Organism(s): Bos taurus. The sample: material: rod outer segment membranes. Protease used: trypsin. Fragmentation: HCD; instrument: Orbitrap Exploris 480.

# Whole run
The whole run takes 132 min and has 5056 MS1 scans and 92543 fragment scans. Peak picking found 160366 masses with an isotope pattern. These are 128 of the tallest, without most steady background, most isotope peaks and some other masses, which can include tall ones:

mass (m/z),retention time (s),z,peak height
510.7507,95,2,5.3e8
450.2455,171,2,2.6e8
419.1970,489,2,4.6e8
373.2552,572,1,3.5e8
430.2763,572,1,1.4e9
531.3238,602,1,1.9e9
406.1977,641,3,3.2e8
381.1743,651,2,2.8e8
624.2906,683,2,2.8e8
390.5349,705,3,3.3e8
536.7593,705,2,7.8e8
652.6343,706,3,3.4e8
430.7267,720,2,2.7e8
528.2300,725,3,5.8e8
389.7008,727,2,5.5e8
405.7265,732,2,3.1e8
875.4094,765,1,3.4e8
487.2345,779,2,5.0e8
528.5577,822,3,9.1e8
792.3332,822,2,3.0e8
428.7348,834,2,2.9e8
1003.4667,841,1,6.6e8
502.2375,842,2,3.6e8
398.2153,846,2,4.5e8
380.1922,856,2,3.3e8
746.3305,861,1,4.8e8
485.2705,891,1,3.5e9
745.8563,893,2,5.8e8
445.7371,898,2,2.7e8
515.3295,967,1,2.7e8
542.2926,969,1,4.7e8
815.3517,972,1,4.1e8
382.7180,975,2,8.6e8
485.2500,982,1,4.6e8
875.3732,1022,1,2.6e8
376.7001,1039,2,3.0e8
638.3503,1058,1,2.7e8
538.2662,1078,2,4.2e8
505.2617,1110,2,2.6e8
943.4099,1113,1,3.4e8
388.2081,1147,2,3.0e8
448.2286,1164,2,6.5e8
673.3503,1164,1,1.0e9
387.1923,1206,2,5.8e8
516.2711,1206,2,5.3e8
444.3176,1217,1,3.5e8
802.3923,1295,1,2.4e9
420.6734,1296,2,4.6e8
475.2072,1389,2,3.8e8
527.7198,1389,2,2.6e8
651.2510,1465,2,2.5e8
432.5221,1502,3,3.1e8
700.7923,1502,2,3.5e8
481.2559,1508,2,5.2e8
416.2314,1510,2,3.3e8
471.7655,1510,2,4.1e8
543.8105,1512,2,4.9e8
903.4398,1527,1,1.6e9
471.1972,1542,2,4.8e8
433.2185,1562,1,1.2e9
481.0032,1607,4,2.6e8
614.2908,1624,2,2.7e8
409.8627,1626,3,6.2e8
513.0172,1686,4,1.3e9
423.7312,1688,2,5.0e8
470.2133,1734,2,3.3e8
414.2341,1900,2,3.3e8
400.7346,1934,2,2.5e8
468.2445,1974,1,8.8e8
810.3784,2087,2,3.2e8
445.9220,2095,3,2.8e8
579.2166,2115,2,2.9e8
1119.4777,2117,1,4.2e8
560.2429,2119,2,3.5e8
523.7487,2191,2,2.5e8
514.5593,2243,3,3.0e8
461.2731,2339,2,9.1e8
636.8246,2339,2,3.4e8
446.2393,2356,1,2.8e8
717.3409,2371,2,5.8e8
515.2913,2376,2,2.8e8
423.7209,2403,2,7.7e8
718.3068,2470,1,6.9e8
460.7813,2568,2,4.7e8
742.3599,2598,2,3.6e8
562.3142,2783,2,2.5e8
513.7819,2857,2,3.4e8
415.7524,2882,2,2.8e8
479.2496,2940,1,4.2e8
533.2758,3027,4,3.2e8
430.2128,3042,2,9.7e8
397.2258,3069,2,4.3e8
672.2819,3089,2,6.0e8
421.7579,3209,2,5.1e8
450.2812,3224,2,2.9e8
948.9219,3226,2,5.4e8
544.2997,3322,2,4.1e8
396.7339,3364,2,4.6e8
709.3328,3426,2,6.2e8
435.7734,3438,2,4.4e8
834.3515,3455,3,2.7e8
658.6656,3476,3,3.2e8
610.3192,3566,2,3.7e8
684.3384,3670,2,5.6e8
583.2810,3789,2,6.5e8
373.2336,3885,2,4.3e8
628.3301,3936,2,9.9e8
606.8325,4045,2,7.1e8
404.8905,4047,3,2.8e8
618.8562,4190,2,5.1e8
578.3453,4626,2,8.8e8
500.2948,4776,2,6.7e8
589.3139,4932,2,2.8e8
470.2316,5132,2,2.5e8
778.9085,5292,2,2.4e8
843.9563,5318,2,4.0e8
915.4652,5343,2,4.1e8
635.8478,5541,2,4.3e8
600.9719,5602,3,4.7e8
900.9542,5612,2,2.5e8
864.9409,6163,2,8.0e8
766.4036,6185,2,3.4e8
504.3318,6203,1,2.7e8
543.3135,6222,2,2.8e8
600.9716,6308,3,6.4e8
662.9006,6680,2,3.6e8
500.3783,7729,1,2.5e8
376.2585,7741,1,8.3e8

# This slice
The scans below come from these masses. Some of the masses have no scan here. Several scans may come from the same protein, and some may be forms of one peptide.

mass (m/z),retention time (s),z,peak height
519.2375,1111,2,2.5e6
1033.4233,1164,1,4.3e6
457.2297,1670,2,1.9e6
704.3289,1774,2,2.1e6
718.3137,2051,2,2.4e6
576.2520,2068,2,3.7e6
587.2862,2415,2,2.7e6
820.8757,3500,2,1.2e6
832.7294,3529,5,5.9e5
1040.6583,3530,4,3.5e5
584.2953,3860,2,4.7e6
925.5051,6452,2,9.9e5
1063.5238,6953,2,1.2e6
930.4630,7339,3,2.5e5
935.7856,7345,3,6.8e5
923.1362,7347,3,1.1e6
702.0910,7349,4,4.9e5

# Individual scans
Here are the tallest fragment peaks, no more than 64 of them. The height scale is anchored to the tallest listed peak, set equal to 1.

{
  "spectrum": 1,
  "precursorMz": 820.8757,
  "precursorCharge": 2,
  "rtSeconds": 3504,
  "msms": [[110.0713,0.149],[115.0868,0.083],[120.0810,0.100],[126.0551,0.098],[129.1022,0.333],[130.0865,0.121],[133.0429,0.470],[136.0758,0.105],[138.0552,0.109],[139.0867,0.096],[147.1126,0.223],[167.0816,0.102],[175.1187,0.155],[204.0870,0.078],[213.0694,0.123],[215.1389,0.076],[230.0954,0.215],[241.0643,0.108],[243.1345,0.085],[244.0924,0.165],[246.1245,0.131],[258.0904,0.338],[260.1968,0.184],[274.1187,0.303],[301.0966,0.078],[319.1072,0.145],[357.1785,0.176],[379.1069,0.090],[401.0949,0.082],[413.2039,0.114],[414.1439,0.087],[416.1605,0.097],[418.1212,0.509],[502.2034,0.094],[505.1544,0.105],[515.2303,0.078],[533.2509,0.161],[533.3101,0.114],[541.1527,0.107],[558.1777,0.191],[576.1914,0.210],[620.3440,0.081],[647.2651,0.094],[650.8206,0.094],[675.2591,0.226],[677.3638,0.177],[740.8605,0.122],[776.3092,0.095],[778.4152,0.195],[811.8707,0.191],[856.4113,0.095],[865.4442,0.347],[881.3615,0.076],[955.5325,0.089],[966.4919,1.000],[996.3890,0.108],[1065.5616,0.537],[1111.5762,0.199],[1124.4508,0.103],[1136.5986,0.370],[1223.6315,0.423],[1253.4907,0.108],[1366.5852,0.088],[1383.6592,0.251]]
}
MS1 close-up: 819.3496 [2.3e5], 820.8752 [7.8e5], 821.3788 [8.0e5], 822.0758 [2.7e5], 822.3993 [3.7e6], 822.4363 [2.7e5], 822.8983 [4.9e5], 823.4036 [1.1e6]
ID: C(cam)PC(cam)SAVTSTGSC(cam)IIK
Assignment confidence: 99%
Alternative assignments: none found
Source protein: Multiple epidermal growth factor-like domains protein 9 (MEGF9, F1MLU6)
Assigned peaks: y1-H2O at 129.1022 | y1-NH3 at 130.0865 | a1 at 133.0429 | y1 at 147.1126 | a2 at 230.0954 | b2 at 258.0904 | y2 at 260.1968 | internal C(cam)SA-H2O at 301.0966 | internal C(cam)SA at 319.1072 | internal PC(cam)SA at 416.1605 | b3 at 418.1212 | b4 at 505.1544 | internal PC(cam)SAV at 515.2303 | y4 at 533.3101 | b5-H2O at 558.1777 | b5 at 576.1914 | y5 at 620.3440 | a6 at 647.2651 | b6 at 675.2591 | y6 at 677.3638 | y14^2 at 740.8605 | b7 at 776.3092 | y7 at 778.4152 | precursor-H2O^2 at 811.8707 | y8 at 865.4442 | y9 at 966.4919 | y10 at 1065.5616 | y11 at 1136.5986 | y12 at 1223.6315 | y13 at 1383.6592

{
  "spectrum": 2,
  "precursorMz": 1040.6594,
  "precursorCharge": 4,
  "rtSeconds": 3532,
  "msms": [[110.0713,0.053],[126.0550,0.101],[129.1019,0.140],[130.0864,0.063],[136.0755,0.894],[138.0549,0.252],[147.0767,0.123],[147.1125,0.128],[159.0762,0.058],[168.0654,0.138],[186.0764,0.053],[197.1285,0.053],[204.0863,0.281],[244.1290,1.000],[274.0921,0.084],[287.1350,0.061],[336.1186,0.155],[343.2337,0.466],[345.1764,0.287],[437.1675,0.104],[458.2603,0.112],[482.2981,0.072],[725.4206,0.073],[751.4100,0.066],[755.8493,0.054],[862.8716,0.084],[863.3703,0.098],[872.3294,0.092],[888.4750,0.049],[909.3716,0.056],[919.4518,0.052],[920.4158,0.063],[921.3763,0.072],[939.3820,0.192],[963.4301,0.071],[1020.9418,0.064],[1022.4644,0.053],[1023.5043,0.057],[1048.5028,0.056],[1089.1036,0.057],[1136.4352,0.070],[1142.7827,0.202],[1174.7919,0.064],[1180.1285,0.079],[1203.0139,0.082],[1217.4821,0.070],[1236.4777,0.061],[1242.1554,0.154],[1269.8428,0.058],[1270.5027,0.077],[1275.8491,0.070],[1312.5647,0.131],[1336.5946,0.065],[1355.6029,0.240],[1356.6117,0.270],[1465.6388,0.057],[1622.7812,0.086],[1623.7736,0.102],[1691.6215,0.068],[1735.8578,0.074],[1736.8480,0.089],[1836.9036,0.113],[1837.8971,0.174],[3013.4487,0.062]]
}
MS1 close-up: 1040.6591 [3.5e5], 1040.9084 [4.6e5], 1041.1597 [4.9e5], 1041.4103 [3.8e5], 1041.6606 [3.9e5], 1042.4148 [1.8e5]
ID: DGYTGQNC(cam)NDC(cam)NHGYYNSDSIC(cam)VEC(cam)QC(cam)HGHVDPVK
Assignment confidence: 90%
Alternative assignments: none found
Source protein: Multiple epidermal growth factor-like domains protein 9 (MEGF9, F1MLU6)
Assigned peaks: imm H at 110.0713 | y1-H2O at 129.1019 | y1-NH3 at 130.0864 | imm Y at 136.0755 | y1 at 147.1125 | internal TGQ at 287.1350 | b3 at 336.1186 | y3 at 343.2337 | b4 at 437.1675 | y4 at 458.2603 | y7 at 751.4100 | y14^2 at 862.8716 | y14^2 M+1 at 863.3703 | y8 at 888.4750 | y9 at 1048.5028 | y29^3 at 1180.1285 | y22^2 at 1312.5647 | y11 at 1336.5946 | y12 at 1465.6388

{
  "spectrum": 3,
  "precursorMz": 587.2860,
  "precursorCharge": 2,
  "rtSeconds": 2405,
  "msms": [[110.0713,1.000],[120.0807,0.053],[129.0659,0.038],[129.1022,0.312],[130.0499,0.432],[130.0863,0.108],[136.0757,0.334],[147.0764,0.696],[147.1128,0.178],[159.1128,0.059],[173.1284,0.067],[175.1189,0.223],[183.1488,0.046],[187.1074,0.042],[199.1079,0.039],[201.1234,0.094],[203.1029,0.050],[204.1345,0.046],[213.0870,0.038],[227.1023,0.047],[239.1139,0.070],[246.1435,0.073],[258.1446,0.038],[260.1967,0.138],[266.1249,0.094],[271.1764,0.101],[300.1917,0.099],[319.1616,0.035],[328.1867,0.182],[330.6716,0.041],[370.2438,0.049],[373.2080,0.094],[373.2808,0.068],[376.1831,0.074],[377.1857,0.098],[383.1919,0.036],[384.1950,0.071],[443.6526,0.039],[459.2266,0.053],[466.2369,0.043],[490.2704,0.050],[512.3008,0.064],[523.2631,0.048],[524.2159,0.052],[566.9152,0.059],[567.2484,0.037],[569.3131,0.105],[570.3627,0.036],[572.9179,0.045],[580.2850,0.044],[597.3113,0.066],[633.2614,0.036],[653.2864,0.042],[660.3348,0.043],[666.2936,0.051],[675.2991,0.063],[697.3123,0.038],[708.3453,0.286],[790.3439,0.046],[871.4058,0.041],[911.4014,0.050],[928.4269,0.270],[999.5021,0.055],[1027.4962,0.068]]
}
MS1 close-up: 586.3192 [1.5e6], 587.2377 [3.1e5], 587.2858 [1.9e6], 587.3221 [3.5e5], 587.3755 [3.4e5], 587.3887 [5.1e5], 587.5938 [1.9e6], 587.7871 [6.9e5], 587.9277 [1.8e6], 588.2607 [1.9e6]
ID: HQSLGGQYGVQ
Assignment confidence: 99%
Alternative assignments: none found
Source protein: Protein disulfide-isomerase A6 (PDIA6, A6QNL5)
Assigned peaks: imm H at 110.0713 | y1-H2O at 129.0659 | y1-NH3 at 130.0499 | imm Y at 136.0757 | y1 at 147.0764 | internal SL-CO at 173.1284 | internal SL at 201.1234 | y2 at 246.1435 | internal SLG at 258.1446 | b2 at 266.1249 | b4 at 466.2369 | b5 at 523.2631 | b6 at 580.2850 | b7 at 708.3453 | b8 at 871.4058 | b9-NH3 at 911.4014 | b9 at 928.4269 | a10 at 999.5021 | b10 at 1027.4962

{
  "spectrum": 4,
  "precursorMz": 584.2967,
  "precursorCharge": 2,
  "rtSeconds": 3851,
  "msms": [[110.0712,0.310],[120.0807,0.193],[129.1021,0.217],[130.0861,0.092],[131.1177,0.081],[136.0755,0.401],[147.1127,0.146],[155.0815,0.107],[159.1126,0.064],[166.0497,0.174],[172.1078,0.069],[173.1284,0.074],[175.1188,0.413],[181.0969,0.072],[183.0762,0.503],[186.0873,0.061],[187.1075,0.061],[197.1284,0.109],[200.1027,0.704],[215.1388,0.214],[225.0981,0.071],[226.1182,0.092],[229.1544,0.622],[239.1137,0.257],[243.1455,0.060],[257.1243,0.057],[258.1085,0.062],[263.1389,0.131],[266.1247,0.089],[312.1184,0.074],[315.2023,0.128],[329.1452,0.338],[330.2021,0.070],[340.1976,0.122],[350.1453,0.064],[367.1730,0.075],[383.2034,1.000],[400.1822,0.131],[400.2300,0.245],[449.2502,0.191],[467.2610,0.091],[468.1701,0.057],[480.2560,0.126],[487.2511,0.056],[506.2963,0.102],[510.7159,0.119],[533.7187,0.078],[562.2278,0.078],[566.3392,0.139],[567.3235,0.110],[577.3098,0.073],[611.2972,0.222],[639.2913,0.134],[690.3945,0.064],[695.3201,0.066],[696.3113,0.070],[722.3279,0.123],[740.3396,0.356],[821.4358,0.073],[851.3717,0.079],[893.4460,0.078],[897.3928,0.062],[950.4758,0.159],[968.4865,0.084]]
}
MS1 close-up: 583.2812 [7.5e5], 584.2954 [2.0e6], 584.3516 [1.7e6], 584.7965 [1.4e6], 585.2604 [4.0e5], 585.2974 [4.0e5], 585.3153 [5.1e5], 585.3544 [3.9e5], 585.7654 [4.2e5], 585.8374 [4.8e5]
ID: AQEMLQHTPL
Assignment confidence: 99%
Alternative assignments: none found
Source protein: Retinol-binding protein 3 (RBP3, P12661)
Assigned peaks: imm H at 110.0712 | a2 at 172.1078 | b2-NH3 at 183.0762 | b2 at 200.1027 | y2 at 229.1544 | b3-NH3 at 312.1184 | b3 at 329.1452 | y3 at 330.2021 | internal QHT at 367.1730 | y4-H2O at 449.2502 | y4 at 467.2610 | internal LQHT at 480.2560 | y5-H2O at 577.3098 | y6-H2O at 690.3945 | y7-H2O at 821.4358 | y8-H2O at 950.4758 | y8 at 968.4865

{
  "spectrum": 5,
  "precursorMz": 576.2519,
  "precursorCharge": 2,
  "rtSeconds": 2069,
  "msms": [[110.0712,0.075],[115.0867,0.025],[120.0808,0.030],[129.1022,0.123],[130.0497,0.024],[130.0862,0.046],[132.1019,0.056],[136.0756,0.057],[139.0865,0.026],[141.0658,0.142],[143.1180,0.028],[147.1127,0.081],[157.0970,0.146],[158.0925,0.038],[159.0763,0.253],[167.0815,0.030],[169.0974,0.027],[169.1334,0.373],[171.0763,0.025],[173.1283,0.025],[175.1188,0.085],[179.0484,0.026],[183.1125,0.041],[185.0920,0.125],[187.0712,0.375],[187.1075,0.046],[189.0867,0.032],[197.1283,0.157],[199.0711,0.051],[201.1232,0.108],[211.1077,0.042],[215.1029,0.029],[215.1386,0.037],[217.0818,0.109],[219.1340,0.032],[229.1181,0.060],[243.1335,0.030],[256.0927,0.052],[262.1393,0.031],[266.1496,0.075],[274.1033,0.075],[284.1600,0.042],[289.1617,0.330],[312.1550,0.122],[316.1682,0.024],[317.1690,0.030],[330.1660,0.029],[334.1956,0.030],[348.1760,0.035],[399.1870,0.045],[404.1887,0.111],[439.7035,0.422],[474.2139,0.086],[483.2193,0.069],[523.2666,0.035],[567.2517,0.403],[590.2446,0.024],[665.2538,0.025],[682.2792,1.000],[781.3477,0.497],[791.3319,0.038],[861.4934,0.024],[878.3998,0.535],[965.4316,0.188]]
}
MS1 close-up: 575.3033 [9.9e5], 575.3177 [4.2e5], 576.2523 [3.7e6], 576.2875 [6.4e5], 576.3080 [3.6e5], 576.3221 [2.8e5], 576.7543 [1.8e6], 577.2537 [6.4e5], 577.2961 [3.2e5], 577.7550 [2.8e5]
ID: GESPVDYDGGR
Assignment confidence: 99%
Alternative assignments: none found
Source protein: Protein disulfide-isomerase A6 (PDIA6, A6QNL5)
Assigned peaks: imm Y at 136.0756 | internal SP-CO at 157.0970 | y1-NH3 at 158.0925 | a2 at 159.0763 | internal SP-H2O at 167.0815 | internal PV-CO at 169.1334 | y1 at 175.1188 | internal SP at 185.0920 | b2 at 187.0712 | internal VD-CO at 187.1075 | internal ES-CO at 189.0867 | internal PV at 197.1283 | internal ES-H2O at 199.0711 | internal VD at 215.1029 | internal ES at 217.0818 | b3-H2O at 256.0927 | internal SPV-H2O at 266.1496 | b3 at 274.1033 | internal SPV at 284.1600 | y3 at 289.1617 | internal PVD at 312.1550 | internal SPVD at 399.1870 | y4 at 404.1887 | y8^2 at 439.7035 | y9-H2O^2 at 474.2139 | y9^2 at 483.2193 | y5 at 567.2517 | internal PVDYD at 590.2446 | y6-NH3 at 665.2538 | y6 at 682.2792 | y7 at 781.3477 | y8 at 878.3998 | y9 at 965.4316

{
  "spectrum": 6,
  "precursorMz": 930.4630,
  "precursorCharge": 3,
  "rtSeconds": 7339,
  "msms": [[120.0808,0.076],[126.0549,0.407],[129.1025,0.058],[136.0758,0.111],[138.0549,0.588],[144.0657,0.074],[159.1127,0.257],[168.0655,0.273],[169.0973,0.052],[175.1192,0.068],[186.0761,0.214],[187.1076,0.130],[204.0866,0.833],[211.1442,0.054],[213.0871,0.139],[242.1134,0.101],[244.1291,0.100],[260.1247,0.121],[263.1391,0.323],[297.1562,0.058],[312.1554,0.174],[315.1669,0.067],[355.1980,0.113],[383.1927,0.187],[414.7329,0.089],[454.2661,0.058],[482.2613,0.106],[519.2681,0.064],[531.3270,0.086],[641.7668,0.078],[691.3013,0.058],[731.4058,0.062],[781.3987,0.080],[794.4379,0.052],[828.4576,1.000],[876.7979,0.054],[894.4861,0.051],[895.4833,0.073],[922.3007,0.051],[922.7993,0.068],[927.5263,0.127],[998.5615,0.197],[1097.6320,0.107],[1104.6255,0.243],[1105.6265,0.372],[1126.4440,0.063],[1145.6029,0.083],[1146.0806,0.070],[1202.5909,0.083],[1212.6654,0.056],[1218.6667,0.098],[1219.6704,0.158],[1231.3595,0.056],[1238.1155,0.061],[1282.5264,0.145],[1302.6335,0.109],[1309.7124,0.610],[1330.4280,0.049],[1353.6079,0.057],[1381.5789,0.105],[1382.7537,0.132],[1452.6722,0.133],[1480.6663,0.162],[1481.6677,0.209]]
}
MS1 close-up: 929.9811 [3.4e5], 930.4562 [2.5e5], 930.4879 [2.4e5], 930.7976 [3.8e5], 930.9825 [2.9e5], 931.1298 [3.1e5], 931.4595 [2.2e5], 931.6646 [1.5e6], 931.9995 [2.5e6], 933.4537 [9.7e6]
ID: SVGAADGSSWEGVGVVPDVAVPAEAALTR with a sodium ion in place of a proton (+21.982 Da); the site is not settled
Assignment confidence: 90%
Alternative assignments: none found
Source protein: Retinol-binding protein 3 (RBP3, P12661)
Assigned peaks: a2 at 159.1127 | b2-H2O at 169.0973 | y1 at 175.1192 | b2 at 187.1076 | b3 at 244.1291 | b4-H2O at 297.1562 | internal VPD at 312.1554 | b4 at 315.1669 | internal PDVA at 383.1927 | y8^2 at 414.7329 | internal PDVAV at 482.2613 | y5 at 531.3270 | y7 at 731.4058 | y8 at 828.4576 | y9 at 927.5263 | y10 at 998.5615 | y11 at 1097.6320 | b12 at 1126.4440 | y24^2 at 1202.5909 | y12 at 1212.6654 | y25^2 at 1238.1155 | b14 at 1282.5264 | y13 at 1309.7124 | a16 at 1452.6722 | b16 at 1480.6663 | b16 M+1 at 1481.6677

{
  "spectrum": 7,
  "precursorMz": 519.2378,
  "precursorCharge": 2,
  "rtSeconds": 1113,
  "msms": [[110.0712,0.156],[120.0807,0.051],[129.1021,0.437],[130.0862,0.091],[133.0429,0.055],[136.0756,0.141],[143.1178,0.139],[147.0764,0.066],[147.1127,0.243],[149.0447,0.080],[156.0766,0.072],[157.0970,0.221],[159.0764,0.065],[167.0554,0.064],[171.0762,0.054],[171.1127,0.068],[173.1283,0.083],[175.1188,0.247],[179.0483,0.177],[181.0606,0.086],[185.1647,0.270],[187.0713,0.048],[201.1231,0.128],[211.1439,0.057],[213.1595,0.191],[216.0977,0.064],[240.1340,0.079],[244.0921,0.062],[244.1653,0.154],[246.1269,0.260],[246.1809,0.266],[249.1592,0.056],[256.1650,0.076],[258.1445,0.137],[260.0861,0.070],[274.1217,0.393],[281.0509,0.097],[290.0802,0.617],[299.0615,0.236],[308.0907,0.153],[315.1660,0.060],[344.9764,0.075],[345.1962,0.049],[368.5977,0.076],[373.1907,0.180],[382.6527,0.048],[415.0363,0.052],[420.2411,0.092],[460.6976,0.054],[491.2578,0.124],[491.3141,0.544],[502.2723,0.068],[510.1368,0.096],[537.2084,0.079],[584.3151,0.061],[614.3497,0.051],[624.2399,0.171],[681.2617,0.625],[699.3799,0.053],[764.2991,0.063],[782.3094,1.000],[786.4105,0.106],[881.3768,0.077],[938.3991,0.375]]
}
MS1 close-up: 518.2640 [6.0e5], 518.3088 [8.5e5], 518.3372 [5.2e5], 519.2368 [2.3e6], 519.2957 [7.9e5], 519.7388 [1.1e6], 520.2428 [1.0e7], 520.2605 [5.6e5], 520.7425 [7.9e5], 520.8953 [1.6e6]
ID: VGVTGSSC(cam)DR
Assignment confidence: 99%
Alternative assignments: none found
Source protein: Multiple epidermal growth factor-like domains protein 9 (MEGF9, F1MLU6)
Assigned peaks: a2 at 129.1021 | imm C(cam) at 133.0429 | b2 at 157.0970 | y1 at 175.1188 | internal GVT-H2O at 240.1340 | b3 at 256.1650 | internal GVT at 258.1445 | internal GVTG at 315.1660 | y7-H2O^2 at 382.6527 | y9-H2O^2 at 460.6976 | y4 at 537.2084 | y5 at 624.2399 | y6 at 681.2617 | y7-H2O at 764.2991 | y7 at 782.3094 | y8 at 881.3768 | y9 at 938.3991

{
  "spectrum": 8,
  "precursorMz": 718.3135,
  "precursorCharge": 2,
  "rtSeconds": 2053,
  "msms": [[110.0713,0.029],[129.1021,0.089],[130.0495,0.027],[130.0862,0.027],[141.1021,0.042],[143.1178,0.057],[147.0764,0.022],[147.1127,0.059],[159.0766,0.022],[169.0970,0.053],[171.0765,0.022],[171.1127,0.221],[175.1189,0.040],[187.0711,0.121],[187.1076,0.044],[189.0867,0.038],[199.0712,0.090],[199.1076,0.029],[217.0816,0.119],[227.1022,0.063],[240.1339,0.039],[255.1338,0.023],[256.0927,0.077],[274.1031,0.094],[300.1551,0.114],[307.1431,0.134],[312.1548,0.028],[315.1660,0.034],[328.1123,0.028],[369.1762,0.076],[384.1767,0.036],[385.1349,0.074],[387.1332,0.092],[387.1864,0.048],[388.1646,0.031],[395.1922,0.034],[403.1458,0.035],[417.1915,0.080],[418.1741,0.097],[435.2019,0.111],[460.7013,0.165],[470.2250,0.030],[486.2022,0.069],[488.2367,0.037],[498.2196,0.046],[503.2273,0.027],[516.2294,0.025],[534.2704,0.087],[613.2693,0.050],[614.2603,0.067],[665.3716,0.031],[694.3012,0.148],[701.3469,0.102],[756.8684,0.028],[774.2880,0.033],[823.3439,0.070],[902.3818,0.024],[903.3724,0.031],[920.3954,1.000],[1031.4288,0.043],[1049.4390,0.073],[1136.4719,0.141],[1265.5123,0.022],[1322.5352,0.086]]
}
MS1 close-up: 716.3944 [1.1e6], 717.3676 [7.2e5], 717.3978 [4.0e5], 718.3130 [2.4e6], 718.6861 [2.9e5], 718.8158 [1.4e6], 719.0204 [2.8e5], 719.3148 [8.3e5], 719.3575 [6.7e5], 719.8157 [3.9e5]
ID: LGESEPEC(cam)VQC(cam)K
Assignment confidence: 99%
Alternative assignments: none found
Source protein: Multiple epidermal growth factor-like domains protein 9 (MEGF9, F1MLU6)
Assigned peaks: y1-H2O at 129.1021 | y1-NH3 at 130.0862 | a2 at 143.1178 | y1 at 147.1127 | internal GE-CO at 159.0766 | b2 at 171.1127 | internal GE at 187.0711 | internal ES-CO at 189.0867 | internal ES-H2O at 199.0712 | internal EP-CO at 199.1076 | internal ES at 217.0816 | internal EP at 227.1022 | internal GES-H2O at 256.0927 | internal GES at 274.1031 | b3 at 300.1551 | y2 at 307.1431 | b4-H2O at 369.1762 | internal PEC(cam) at 387.1332 | b4 at 387.1864 | internal C(cam)VQ at 388.1646 | internal GESE at 403.1458 | y3-H2O at 417.1915 | y3-NH3 at 418.1741 | y3 at 435.2019 | y7^2 at 460.7013 | internal PEC(cam)V at 486.2022 | a5 at 488.2367 | b5-H2O at 498.2196 | b5 at 516.2294 | y4 at 534.2704 | internal PEC(cam)VQ at 614.2603 | y5 at 694.3012 | internal PEC(cam)VQC(cam) at 774.2880 | y6 at 823.3439 | y7-H2O at 902.3818 | y7-NH3 at 903.3724 | y7 at 920.3954 | y8-H2O at 1031.4288 | y8 at 1049.4390 | y9 at 1136.4719 | y10 at 1265.5123 | y11 at 1322.5352

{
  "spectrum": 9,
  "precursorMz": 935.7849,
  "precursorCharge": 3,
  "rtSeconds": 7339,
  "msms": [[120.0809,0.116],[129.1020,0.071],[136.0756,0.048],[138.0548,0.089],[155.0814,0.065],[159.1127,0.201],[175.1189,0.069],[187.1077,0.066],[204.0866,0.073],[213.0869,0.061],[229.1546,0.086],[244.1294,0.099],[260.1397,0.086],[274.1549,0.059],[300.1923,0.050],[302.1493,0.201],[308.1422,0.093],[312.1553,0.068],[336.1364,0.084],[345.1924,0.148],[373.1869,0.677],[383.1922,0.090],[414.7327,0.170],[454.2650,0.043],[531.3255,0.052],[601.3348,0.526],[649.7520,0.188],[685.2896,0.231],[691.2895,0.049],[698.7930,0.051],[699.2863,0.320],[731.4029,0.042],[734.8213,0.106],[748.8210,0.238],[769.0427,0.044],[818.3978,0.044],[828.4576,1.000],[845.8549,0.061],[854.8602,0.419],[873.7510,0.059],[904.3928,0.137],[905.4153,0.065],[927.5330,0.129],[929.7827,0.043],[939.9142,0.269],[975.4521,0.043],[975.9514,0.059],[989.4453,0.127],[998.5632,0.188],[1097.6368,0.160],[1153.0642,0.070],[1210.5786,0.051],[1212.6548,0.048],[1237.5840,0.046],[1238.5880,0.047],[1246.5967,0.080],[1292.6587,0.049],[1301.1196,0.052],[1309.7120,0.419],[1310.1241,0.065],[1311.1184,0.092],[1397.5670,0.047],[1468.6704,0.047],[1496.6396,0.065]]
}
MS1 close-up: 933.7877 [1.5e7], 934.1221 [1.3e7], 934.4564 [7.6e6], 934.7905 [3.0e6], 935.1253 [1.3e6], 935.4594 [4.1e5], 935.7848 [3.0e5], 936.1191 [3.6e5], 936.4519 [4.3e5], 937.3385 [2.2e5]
Against scan 6, this peptide measures about 15.97 Da heavier. Shared peaks include scan 6's y7, y8, y8^2, y9, y10, y11, y12 and y13. Moved by the same mass, divided by the ion's charge: scan 6's b16 to 1496.6396, y24^2 to 1210.5786.
ID: SVGAADGSSWEGVGVVPDVAVPAEAALTR and a calcium ion in place of two protons (+37.947 Da), position not fixed by the fragments
Assignment confidence: 90%
Alternative assignments: none found
Source protein: Retinol-binding protein 3 (RBP3, P12661)
Assigned peaks: a2 at 159.1127 | y1 at 175.1189 | b2 at 187.1077 | b3 at 244.1294 | internal VPD at 312.1553 | internal PDVA at 383.1922 | y8^2 at 414.7327 | y5 at 531.3255 | y7 at 731.4029 | y8 at 828.4576 | y27^3 at 873.7510 | y9 at 927.5330 | precursor-H2O^3 at 929.7827 | y10 at 998.5632 | y11 at 1097.6368 | y23^2 at 1153.0642 | y24^2 at 1210.5786 | y12 at 1212.6548 | y25-NH3^2 at 1237.5840 | y27-H2O^2 at 1301.1196 | y13 at 1309.7120 | y27^2 at 1310.1241 | b15 at 1397.5670 | b16 at 1496.6396

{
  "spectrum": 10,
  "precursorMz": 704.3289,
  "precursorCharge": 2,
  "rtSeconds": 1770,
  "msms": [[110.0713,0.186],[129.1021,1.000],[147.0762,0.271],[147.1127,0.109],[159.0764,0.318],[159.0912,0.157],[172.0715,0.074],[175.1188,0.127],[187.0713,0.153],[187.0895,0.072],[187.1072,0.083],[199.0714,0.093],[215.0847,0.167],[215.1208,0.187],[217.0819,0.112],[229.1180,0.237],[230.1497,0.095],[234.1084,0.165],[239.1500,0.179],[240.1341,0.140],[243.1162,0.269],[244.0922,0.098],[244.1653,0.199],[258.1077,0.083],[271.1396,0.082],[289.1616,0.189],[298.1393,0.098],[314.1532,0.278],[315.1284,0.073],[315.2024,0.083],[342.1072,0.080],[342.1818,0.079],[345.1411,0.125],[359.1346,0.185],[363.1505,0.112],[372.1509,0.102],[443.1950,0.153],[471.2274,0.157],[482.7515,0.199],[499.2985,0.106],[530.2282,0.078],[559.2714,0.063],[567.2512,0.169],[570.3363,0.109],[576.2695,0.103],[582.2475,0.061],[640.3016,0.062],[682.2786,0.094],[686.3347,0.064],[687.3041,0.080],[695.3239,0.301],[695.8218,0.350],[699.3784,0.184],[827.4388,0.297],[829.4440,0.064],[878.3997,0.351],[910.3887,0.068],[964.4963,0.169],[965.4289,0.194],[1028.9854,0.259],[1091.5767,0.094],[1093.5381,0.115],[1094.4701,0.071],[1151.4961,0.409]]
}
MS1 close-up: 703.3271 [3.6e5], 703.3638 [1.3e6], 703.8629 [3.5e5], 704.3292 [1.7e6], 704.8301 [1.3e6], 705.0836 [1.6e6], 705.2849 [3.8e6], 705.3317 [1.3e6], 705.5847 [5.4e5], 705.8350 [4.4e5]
Against scan 5, this peptide measures about 256.15 Da heavier. Recurring here: scan 5's y1, y3, y5, y6, y8 and y9.
ID: QKGESPVDYDGGR
Assignment confidence: 99%
Alternative assignments: none found
Source protein: Protein disulfide-isomerase A6 (PDIA6, A6QNL5)
Assigned peaks: y1 at 175.1188 | b2-H2O at 239.1500 | b2-NH3 at 240.1341 | y3 at 289.1616 | y5 at 567.2512 | y12^2 at 640.3016 | y6 at 682.2786 | precursor-H2O^2 at 695.3239 | precursor-H2O^2 M+1 at 695.8218 | y8 at 878.3997 | y9 at 965.4289 | y10 at 1094.4701 | y11 at 1151.4961

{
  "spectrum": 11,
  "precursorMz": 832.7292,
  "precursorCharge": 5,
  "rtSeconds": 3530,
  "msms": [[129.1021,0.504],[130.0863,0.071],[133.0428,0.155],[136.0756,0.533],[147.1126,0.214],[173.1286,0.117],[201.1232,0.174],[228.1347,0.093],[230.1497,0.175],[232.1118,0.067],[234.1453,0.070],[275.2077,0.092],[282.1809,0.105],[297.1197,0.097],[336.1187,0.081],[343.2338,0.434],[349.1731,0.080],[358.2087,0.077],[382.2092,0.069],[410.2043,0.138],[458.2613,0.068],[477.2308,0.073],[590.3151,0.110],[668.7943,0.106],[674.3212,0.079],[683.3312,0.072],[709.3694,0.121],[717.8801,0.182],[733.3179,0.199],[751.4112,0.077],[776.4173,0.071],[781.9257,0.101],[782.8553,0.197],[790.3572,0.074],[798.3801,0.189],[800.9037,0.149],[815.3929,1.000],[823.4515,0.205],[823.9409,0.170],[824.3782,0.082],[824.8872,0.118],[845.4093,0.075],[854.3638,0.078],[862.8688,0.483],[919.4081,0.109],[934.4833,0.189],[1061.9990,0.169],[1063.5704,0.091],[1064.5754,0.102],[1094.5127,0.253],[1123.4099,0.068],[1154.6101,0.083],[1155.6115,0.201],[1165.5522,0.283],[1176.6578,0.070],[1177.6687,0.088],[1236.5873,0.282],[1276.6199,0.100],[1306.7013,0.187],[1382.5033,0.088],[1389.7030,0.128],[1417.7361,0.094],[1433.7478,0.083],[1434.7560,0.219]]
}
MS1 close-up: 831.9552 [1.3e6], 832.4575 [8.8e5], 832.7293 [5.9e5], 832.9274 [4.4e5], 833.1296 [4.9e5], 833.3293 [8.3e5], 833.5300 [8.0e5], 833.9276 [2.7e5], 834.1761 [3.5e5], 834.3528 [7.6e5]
The same neutral mass as scan 2, in a different charge state and at about the same time. The peaks in common include scan 2's b3, y1, y3, y4, y7 and y14^2.
ID: DGYTGQNC(cam)NDC(cam)NHGYYNSDSIC(cam)VEC(cam)QC(cam)HGHVDPVK
Assignment confidence: 90%
Alternative assignments: none found
Source protein: Multiple epidermal growth factor-like domains protein 9 (MEGF9, F1MLU6)
Assigned peaks: y1-H2O at 129.1021 | y1-NH3 at 130.0863 | imm C(cam) at 133.0428 | imm Y at 136.0756 | y1 at 147.1126 | b3 at 336.1187 | y3 at 343.2338 | y4 at 458.2613 | y11^2 at 668.7943 | y12^2 at 733.3179 | y7 at 751.4112 | y13^2 at 782.8553 | y14^2 at 862.8688 | y15^2 at 919.4081
Probable second peptide in the scan: VTVQAAC(cam)GTSVLQDSK (2+), giving b2 at 201.1232 | y2 at 234.1453 | y3 at 349.1731 | y4 at 477.2308 | y5 at 590.3151 | y7 at 776.4173 | y9 at 934.4833 | y10 at 1094.5127 | y11 at 1165.5522 | y12 at 1236.5873

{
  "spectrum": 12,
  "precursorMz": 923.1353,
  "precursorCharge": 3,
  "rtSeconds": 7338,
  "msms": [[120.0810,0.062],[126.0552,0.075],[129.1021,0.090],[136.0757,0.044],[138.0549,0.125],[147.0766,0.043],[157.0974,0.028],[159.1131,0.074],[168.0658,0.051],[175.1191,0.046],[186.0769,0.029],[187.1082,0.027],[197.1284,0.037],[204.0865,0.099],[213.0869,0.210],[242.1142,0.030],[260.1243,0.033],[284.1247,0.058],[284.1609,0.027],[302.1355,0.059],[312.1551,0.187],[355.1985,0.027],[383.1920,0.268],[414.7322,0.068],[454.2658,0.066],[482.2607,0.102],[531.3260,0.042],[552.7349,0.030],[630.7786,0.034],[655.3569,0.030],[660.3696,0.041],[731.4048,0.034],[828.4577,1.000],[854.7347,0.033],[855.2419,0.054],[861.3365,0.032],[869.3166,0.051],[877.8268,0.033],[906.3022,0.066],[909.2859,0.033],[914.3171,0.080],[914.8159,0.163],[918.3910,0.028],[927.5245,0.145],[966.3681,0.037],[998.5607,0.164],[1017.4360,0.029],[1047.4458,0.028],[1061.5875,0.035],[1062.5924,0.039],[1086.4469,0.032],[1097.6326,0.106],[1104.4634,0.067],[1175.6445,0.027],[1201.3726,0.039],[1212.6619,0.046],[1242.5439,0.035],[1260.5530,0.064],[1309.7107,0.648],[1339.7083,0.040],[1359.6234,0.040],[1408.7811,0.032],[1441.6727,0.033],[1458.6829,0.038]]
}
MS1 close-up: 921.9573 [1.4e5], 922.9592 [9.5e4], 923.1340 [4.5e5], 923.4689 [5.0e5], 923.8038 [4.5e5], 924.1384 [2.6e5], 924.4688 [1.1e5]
Compared with scan 6, this peptide measures about 21.98 Da lighter. The peaks in common include that scan's y7, y8, y8^2, y9, y10, y11, y12 and y13. Moved by the same mass: that scan's b12 to 1104.4634, b14 to 1260.5530, b16 to 1458.6829.
ID: SVGAADGSSWEGVGVVPDVAVPAEAALTR
Assignment confidence: 99%
Alternative assignments: none found
Source protein: Retinol-binding protein 3 (RBP3, P12661)
Assigned peaks: internal VG-CO at 129.1021 | internal VG at 157.0974 | a2 at 159.1131 | y1 at 175.1191 | b2 at 187.1082 | internal VP at 197.1284 | internal PD at 213.0869 | internal VPD at 312.1551 | internal PDVA at 383.1920 | y8^2 at 414.7322 | internal PDVAV at 482.2607 | y5 at 531.3260 | y13^2 at 655.3569 | y6 at 660.3696 | y7 at 731.4048 | y8 at 828.4577 | b10 at 918.3910 | y9 at 927.5245 | y10 at 998.5607 | b11 at 1047.4458 | b12-H2O at 1086.4469 | y11 at 1097.6326 | b12 at 1104.4634 | y12 at 1212.6619 | b14-H2O at 1242.5439 | b14 at 1260.5530 | y13 at 1309.7107 | b15 at 1359.6234 | y14 at 1408.7811 | b16 at 1458.6829

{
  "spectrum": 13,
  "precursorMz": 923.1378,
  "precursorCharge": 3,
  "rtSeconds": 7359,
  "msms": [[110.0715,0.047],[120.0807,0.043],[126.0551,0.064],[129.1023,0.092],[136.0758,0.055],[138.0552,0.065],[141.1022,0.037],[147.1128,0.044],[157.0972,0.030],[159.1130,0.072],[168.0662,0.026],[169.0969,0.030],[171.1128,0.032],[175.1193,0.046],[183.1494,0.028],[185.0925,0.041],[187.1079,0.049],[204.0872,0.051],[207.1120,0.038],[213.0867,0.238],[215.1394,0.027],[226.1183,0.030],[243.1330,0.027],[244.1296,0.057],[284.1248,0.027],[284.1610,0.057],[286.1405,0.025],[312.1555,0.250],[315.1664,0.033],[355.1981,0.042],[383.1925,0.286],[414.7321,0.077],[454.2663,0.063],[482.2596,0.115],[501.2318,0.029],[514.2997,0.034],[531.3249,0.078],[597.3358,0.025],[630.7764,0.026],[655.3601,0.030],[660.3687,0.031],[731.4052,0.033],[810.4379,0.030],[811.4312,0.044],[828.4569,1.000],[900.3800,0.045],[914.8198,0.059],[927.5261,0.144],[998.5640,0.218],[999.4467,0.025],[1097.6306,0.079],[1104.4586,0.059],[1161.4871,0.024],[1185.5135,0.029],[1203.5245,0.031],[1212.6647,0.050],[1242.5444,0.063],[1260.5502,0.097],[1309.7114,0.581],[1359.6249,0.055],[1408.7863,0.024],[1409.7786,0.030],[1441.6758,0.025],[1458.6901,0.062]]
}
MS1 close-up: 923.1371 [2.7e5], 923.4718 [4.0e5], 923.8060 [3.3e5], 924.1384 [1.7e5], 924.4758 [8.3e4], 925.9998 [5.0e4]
Same precursor as scan 12 and at about the same time. Recurring here: scan 12's y8^2, y9, y10, y11, y12, y13, y13^2 and y14.
ID: SVGAADGSSWEGVGVVPDVAVPAEAALTR
Assignment confidence: 99%
Alternative assignments: none found
Source protein: Retinol-binding protein 3 (RBP3, P12661)
Assigned peaks: internal VG-CO at 129.1023 | internal VG at 157.0972 | a2 at 159.1130 | b2-H2O at 169.0969 | internal VA at 171.1128 | y1 at 175.1193 | internal PD-CO at 185.0925 | b2 at 187.1079 | internal PD at 213.0867 | internal LT at 215.1394 | b3-H2O at 226.1183 | b3 at 244.1296 | internal EGV at 286.1405 | internal VPD at 312.1555 | b4 at 315.1664 | internal PDVA at 383.1925 | y8^2 at 414.7321 | internal PDVAV at 482.2596 | b6 at 501.2318 | y5-NH3 at 514.2997 | y5 at 531.3249 | y13^2 at 655.3601 | y6 at 660.3687 | y7 at 731.4052 | y8-NH3 at 811.4312 | y8 at 828.4569 | b10-H2O at 900.3800 | y9 at 927.5261 | y10 at 998.5640 | y11 at 1097.6306 | b12 at 1104.4586 | b13-H2O at 1185.5135 | b13 at 1203.5245 | y12 at 1212.6647 | b14-H2O at 1242.5444 | b14 at 1260.5502 | y13 at 1309.7114 | b15 at 1359.6249 | y14 at 1408.7863 | y14 M+1 at 1409.7786 | b16 at 1458.6901

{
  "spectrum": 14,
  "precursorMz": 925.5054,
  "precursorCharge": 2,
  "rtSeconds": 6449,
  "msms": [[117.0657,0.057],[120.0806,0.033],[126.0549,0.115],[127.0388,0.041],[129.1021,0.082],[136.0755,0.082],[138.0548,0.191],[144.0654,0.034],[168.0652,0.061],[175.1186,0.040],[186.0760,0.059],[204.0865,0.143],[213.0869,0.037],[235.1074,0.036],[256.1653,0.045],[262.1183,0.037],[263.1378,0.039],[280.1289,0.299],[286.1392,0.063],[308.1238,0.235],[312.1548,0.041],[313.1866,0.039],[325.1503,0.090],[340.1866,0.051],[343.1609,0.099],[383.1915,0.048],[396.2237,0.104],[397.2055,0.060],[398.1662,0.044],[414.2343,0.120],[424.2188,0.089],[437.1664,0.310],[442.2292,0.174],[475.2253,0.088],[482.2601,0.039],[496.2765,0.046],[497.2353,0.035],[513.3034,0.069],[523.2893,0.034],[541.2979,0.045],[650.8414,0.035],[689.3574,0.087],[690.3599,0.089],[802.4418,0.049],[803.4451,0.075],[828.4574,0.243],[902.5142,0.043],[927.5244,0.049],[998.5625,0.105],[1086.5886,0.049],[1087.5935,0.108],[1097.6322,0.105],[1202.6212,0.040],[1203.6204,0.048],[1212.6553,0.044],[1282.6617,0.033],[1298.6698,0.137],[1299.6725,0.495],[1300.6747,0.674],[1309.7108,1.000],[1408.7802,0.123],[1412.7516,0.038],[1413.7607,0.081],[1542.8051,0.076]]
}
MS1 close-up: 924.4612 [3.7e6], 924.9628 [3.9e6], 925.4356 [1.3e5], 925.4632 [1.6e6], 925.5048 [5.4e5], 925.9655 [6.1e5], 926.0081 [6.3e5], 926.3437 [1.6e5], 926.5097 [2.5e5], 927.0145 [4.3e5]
Relative to scan 12, the neutral mass is about 917.39 Da lighter. Shared peaks include scan 12's y1, y8, y9, y10, y11, y12, y13 and y14. Moved by the same mass: scan 12's b14 to 343.1609 (b4 here), b15 to 442.2292 (b5 here), b16 to 541.2979 (b6 here).
ID: EGVGVVPDVAVPAEAALTR
Assignment confidence: 99%
Alternative assignments: none found
Source protein: Retinol-binding protein 3 (RBP3, P12661)
Assigned peaks: y1 at 175.1186 | internal VGV at 256.1653 | b3 at 286.1392 | internal VPD at 312.1548 | internal GVGV at 313.1866 | b4-H2O at 325.1503 | b4 at 343.1609 | internal PDVA at 383.1915 | internal VPAE at 397.2055 | a5 at 414.2343 | b5-H2O at 424.2188 | b5 at 442.2292 | internal PDVAV at 482.2601 | a6 at 513.3034 | b6-H2O at 523.2893 | b6 at 541.2979 | y8 at 828.4574 | y9 at 927.5244 | y10 at 998.5625 | y11 at 1097.6322 | y12 at 1212.6553 | y13 at 1309.7108 | y14 at 1408.7802

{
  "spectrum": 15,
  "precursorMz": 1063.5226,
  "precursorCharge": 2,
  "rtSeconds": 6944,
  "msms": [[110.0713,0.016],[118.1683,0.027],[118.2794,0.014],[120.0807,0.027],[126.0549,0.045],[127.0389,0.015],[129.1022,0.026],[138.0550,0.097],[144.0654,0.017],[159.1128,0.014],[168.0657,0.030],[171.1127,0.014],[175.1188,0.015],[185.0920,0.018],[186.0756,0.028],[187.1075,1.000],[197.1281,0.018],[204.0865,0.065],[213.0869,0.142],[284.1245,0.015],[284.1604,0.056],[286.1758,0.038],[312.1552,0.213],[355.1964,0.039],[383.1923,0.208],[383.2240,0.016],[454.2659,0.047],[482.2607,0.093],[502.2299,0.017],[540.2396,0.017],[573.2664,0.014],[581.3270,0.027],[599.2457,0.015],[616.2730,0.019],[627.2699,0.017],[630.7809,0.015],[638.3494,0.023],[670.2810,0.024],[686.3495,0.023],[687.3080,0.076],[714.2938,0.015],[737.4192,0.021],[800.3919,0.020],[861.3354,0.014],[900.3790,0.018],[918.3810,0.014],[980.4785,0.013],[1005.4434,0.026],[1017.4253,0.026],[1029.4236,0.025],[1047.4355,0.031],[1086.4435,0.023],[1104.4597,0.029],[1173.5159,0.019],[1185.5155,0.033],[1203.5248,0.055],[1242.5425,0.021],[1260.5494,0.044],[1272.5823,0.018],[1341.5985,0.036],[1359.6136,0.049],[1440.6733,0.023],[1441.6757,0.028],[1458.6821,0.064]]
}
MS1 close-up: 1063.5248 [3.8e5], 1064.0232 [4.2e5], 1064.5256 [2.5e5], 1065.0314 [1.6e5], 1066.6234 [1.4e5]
Compared with scan 12, this peptide measures about 641.35 Da lighter. The peaks in common include that scan's b2, b11, b12, b14, b15 and b16. Shifted by that mass: that scan's y9 to 286.1758 (y3 here).
ID: SVGAADGSSWEGVGVVPDVAVPA
Assignment confidence: 90%
Alternative assignments: none found
Source protein: Retinol-binding protein 3 (RBP3, P12661)
Assigned peaks: a2 at 159.1128 | internal VA at 171.1127 | internal PD-CO at 185.0920 | b2 at 187.1075 | internal VP at 197.1281 | internal PD at 213.0869 | y3 at 286.1758 | internal VPD at 312.1552 | internal PDVA at 383.1923 | internal PDVAV at 482.2607 | b7-H2O at 540.2396 | b8-H2O at 627.2699 | b10-H2O at 900.3790 | b11-H2O at 1029.4236 | b11 at 1047.4355 | b12-H2O at 1086.4435 | b12 at 1104.4597 | b13-H2O at 1185.5155 | b13 at 1203.5248 | b14-H2O at 1242.5425 | b14 at 1260.5494 | b15-H2O at 1341.5985 | b15 at 1359.6136 | b16-H2O at 1440.6733 | b16-H2O M+1 at 1441.6757 | b16 at 1458.6821

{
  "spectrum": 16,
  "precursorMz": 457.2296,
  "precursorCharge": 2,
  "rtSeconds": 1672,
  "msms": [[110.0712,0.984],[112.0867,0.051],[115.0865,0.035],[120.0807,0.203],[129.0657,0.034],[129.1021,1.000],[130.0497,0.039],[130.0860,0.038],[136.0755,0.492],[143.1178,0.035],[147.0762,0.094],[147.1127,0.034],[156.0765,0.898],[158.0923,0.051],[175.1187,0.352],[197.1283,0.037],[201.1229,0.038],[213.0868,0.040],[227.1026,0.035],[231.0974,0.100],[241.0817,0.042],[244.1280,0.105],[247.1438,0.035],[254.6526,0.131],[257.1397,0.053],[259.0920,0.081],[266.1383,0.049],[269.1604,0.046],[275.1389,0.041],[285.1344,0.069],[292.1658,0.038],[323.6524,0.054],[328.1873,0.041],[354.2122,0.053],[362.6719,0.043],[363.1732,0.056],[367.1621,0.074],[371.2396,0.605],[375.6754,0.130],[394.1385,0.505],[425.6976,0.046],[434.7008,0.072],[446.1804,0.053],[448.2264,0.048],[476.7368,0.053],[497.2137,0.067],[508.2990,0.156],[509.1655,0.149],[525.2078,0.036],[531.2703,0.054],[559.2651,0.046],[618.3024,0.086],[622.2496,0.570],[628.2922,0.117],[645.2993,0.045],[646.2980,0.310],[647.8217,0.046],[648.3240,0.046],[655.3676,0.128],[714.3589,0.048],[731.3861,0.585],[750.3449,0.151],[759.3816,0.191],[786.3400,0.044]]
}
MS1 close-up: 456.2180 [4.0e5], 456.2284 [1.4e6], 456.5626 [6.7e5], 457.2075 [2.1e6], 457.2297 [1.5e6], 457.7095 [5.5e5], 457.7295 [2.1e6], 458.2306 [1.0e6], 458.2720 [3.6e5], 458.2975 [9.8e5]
ID: EEFHPVR
Assignment confidence: 90%
Alternative assignments: none found
Source protein: NADH dehydrogenase [ubiquinone] 1 subunit C2 (NDUFC2, Q02827)
Assigned peaks: imm H at 110.0712 | imm R-NH3 at 112.0867 | imm F at 120.0807 | y1-NH3 at 158.0923 | y1 at 175.1187 | a2 at 231.0974 | b2-H2O at 241.0817 | y4^2 at 254.6526 | b2 at 259.0920 | y5^2 at 328.1873 | y3-NH3 at 354.2122 | y3 at 371.2396 | precursor-H2O^2 at 448.2264 | y4 at 508.2990 | b4-H2O at 525.2078 | y5 at 655.3676

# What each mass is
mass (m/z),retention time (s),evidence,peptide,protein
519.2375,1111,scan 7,VGVTGSSC(cam)DR,MEGF9
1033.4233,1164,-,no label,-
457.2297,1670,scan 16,EEFHPVR,NDUFC2
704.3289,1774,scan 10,QKGESPVDYDGGR,PDIA6
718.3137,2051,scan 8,LGESEPEC(cam)VQC(cam)K,MEGF9
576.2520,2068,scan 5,GESPVDYDGGR,PDIA6
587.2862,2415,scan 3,HQSLGGQYGVQ,PDIA6
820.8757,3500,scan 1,C(cam)PC(cam)SAVTSTGSC(cam)IIK,MEGF9
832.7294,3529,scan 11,DGYTGQNC(cam)NDC(cam)NHGYYNSDSIC(cam)VEC(cam)QC(cam)HGHVDPVK,MEGF9
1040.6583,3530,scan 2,DGYTGQNC(cam)NDC(cam)NHGYYNSDSIC(cam)VEC(cam)QC(cam)HGHVDPVK,MEGF9
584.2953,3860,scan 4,AQEMLQHTPL,RBP3
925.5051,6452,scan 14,EGVGVVPDVAVPAEAALTR,RBP3
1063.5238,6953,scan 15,SVGAADGSSWEGVGVVPDVAVPA,RBP3
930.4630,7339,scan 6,"SVGAADGSSWEGVGVVPDVAVPAEAALTR and a sodium ion in place of a proton (+21.982 Da), position not fixed by the fragments",RBP3
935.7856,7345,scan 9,SVGAADGSSWEGVGVVPDVAVPAEAALTR with a calcium ion in place of two protons (+37.947 Da); the site is not settled,RBP3
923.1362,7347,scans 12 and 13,SVGAADGSSWEGVGVVPDVAVPAEAALTR,RBP3
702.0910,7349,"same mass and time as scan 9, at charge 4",SVGAADGSSWEGVGVVPDVAVPAEAALTR with a calcium ion in place of two protons (+37.947 Da) (unlocalised),RBP3

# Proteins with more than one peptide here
- Scans 1, 2, 7, 8 and 11: 4 peptides of Multiple epidermal growth factor-like domains protein 9 (MEGF9, F1MLU6). These scans cover residues 286-295 and 359-420 of its 612 residues.
- Scans 3, 5 and 10: 3 peptides of Protein disulfide-isomerase A6 (PDIA6, A6QNL5). These scans cover residues 99-109 and 257-269 of its 453 residues.
- Scans 4, 6, 9, 12, 13, 14 and 15: 4 peptides of Retinol-binding protein 3 (RBP3, P12661). These scans cover residues 1195-1233 of its 1286 residues.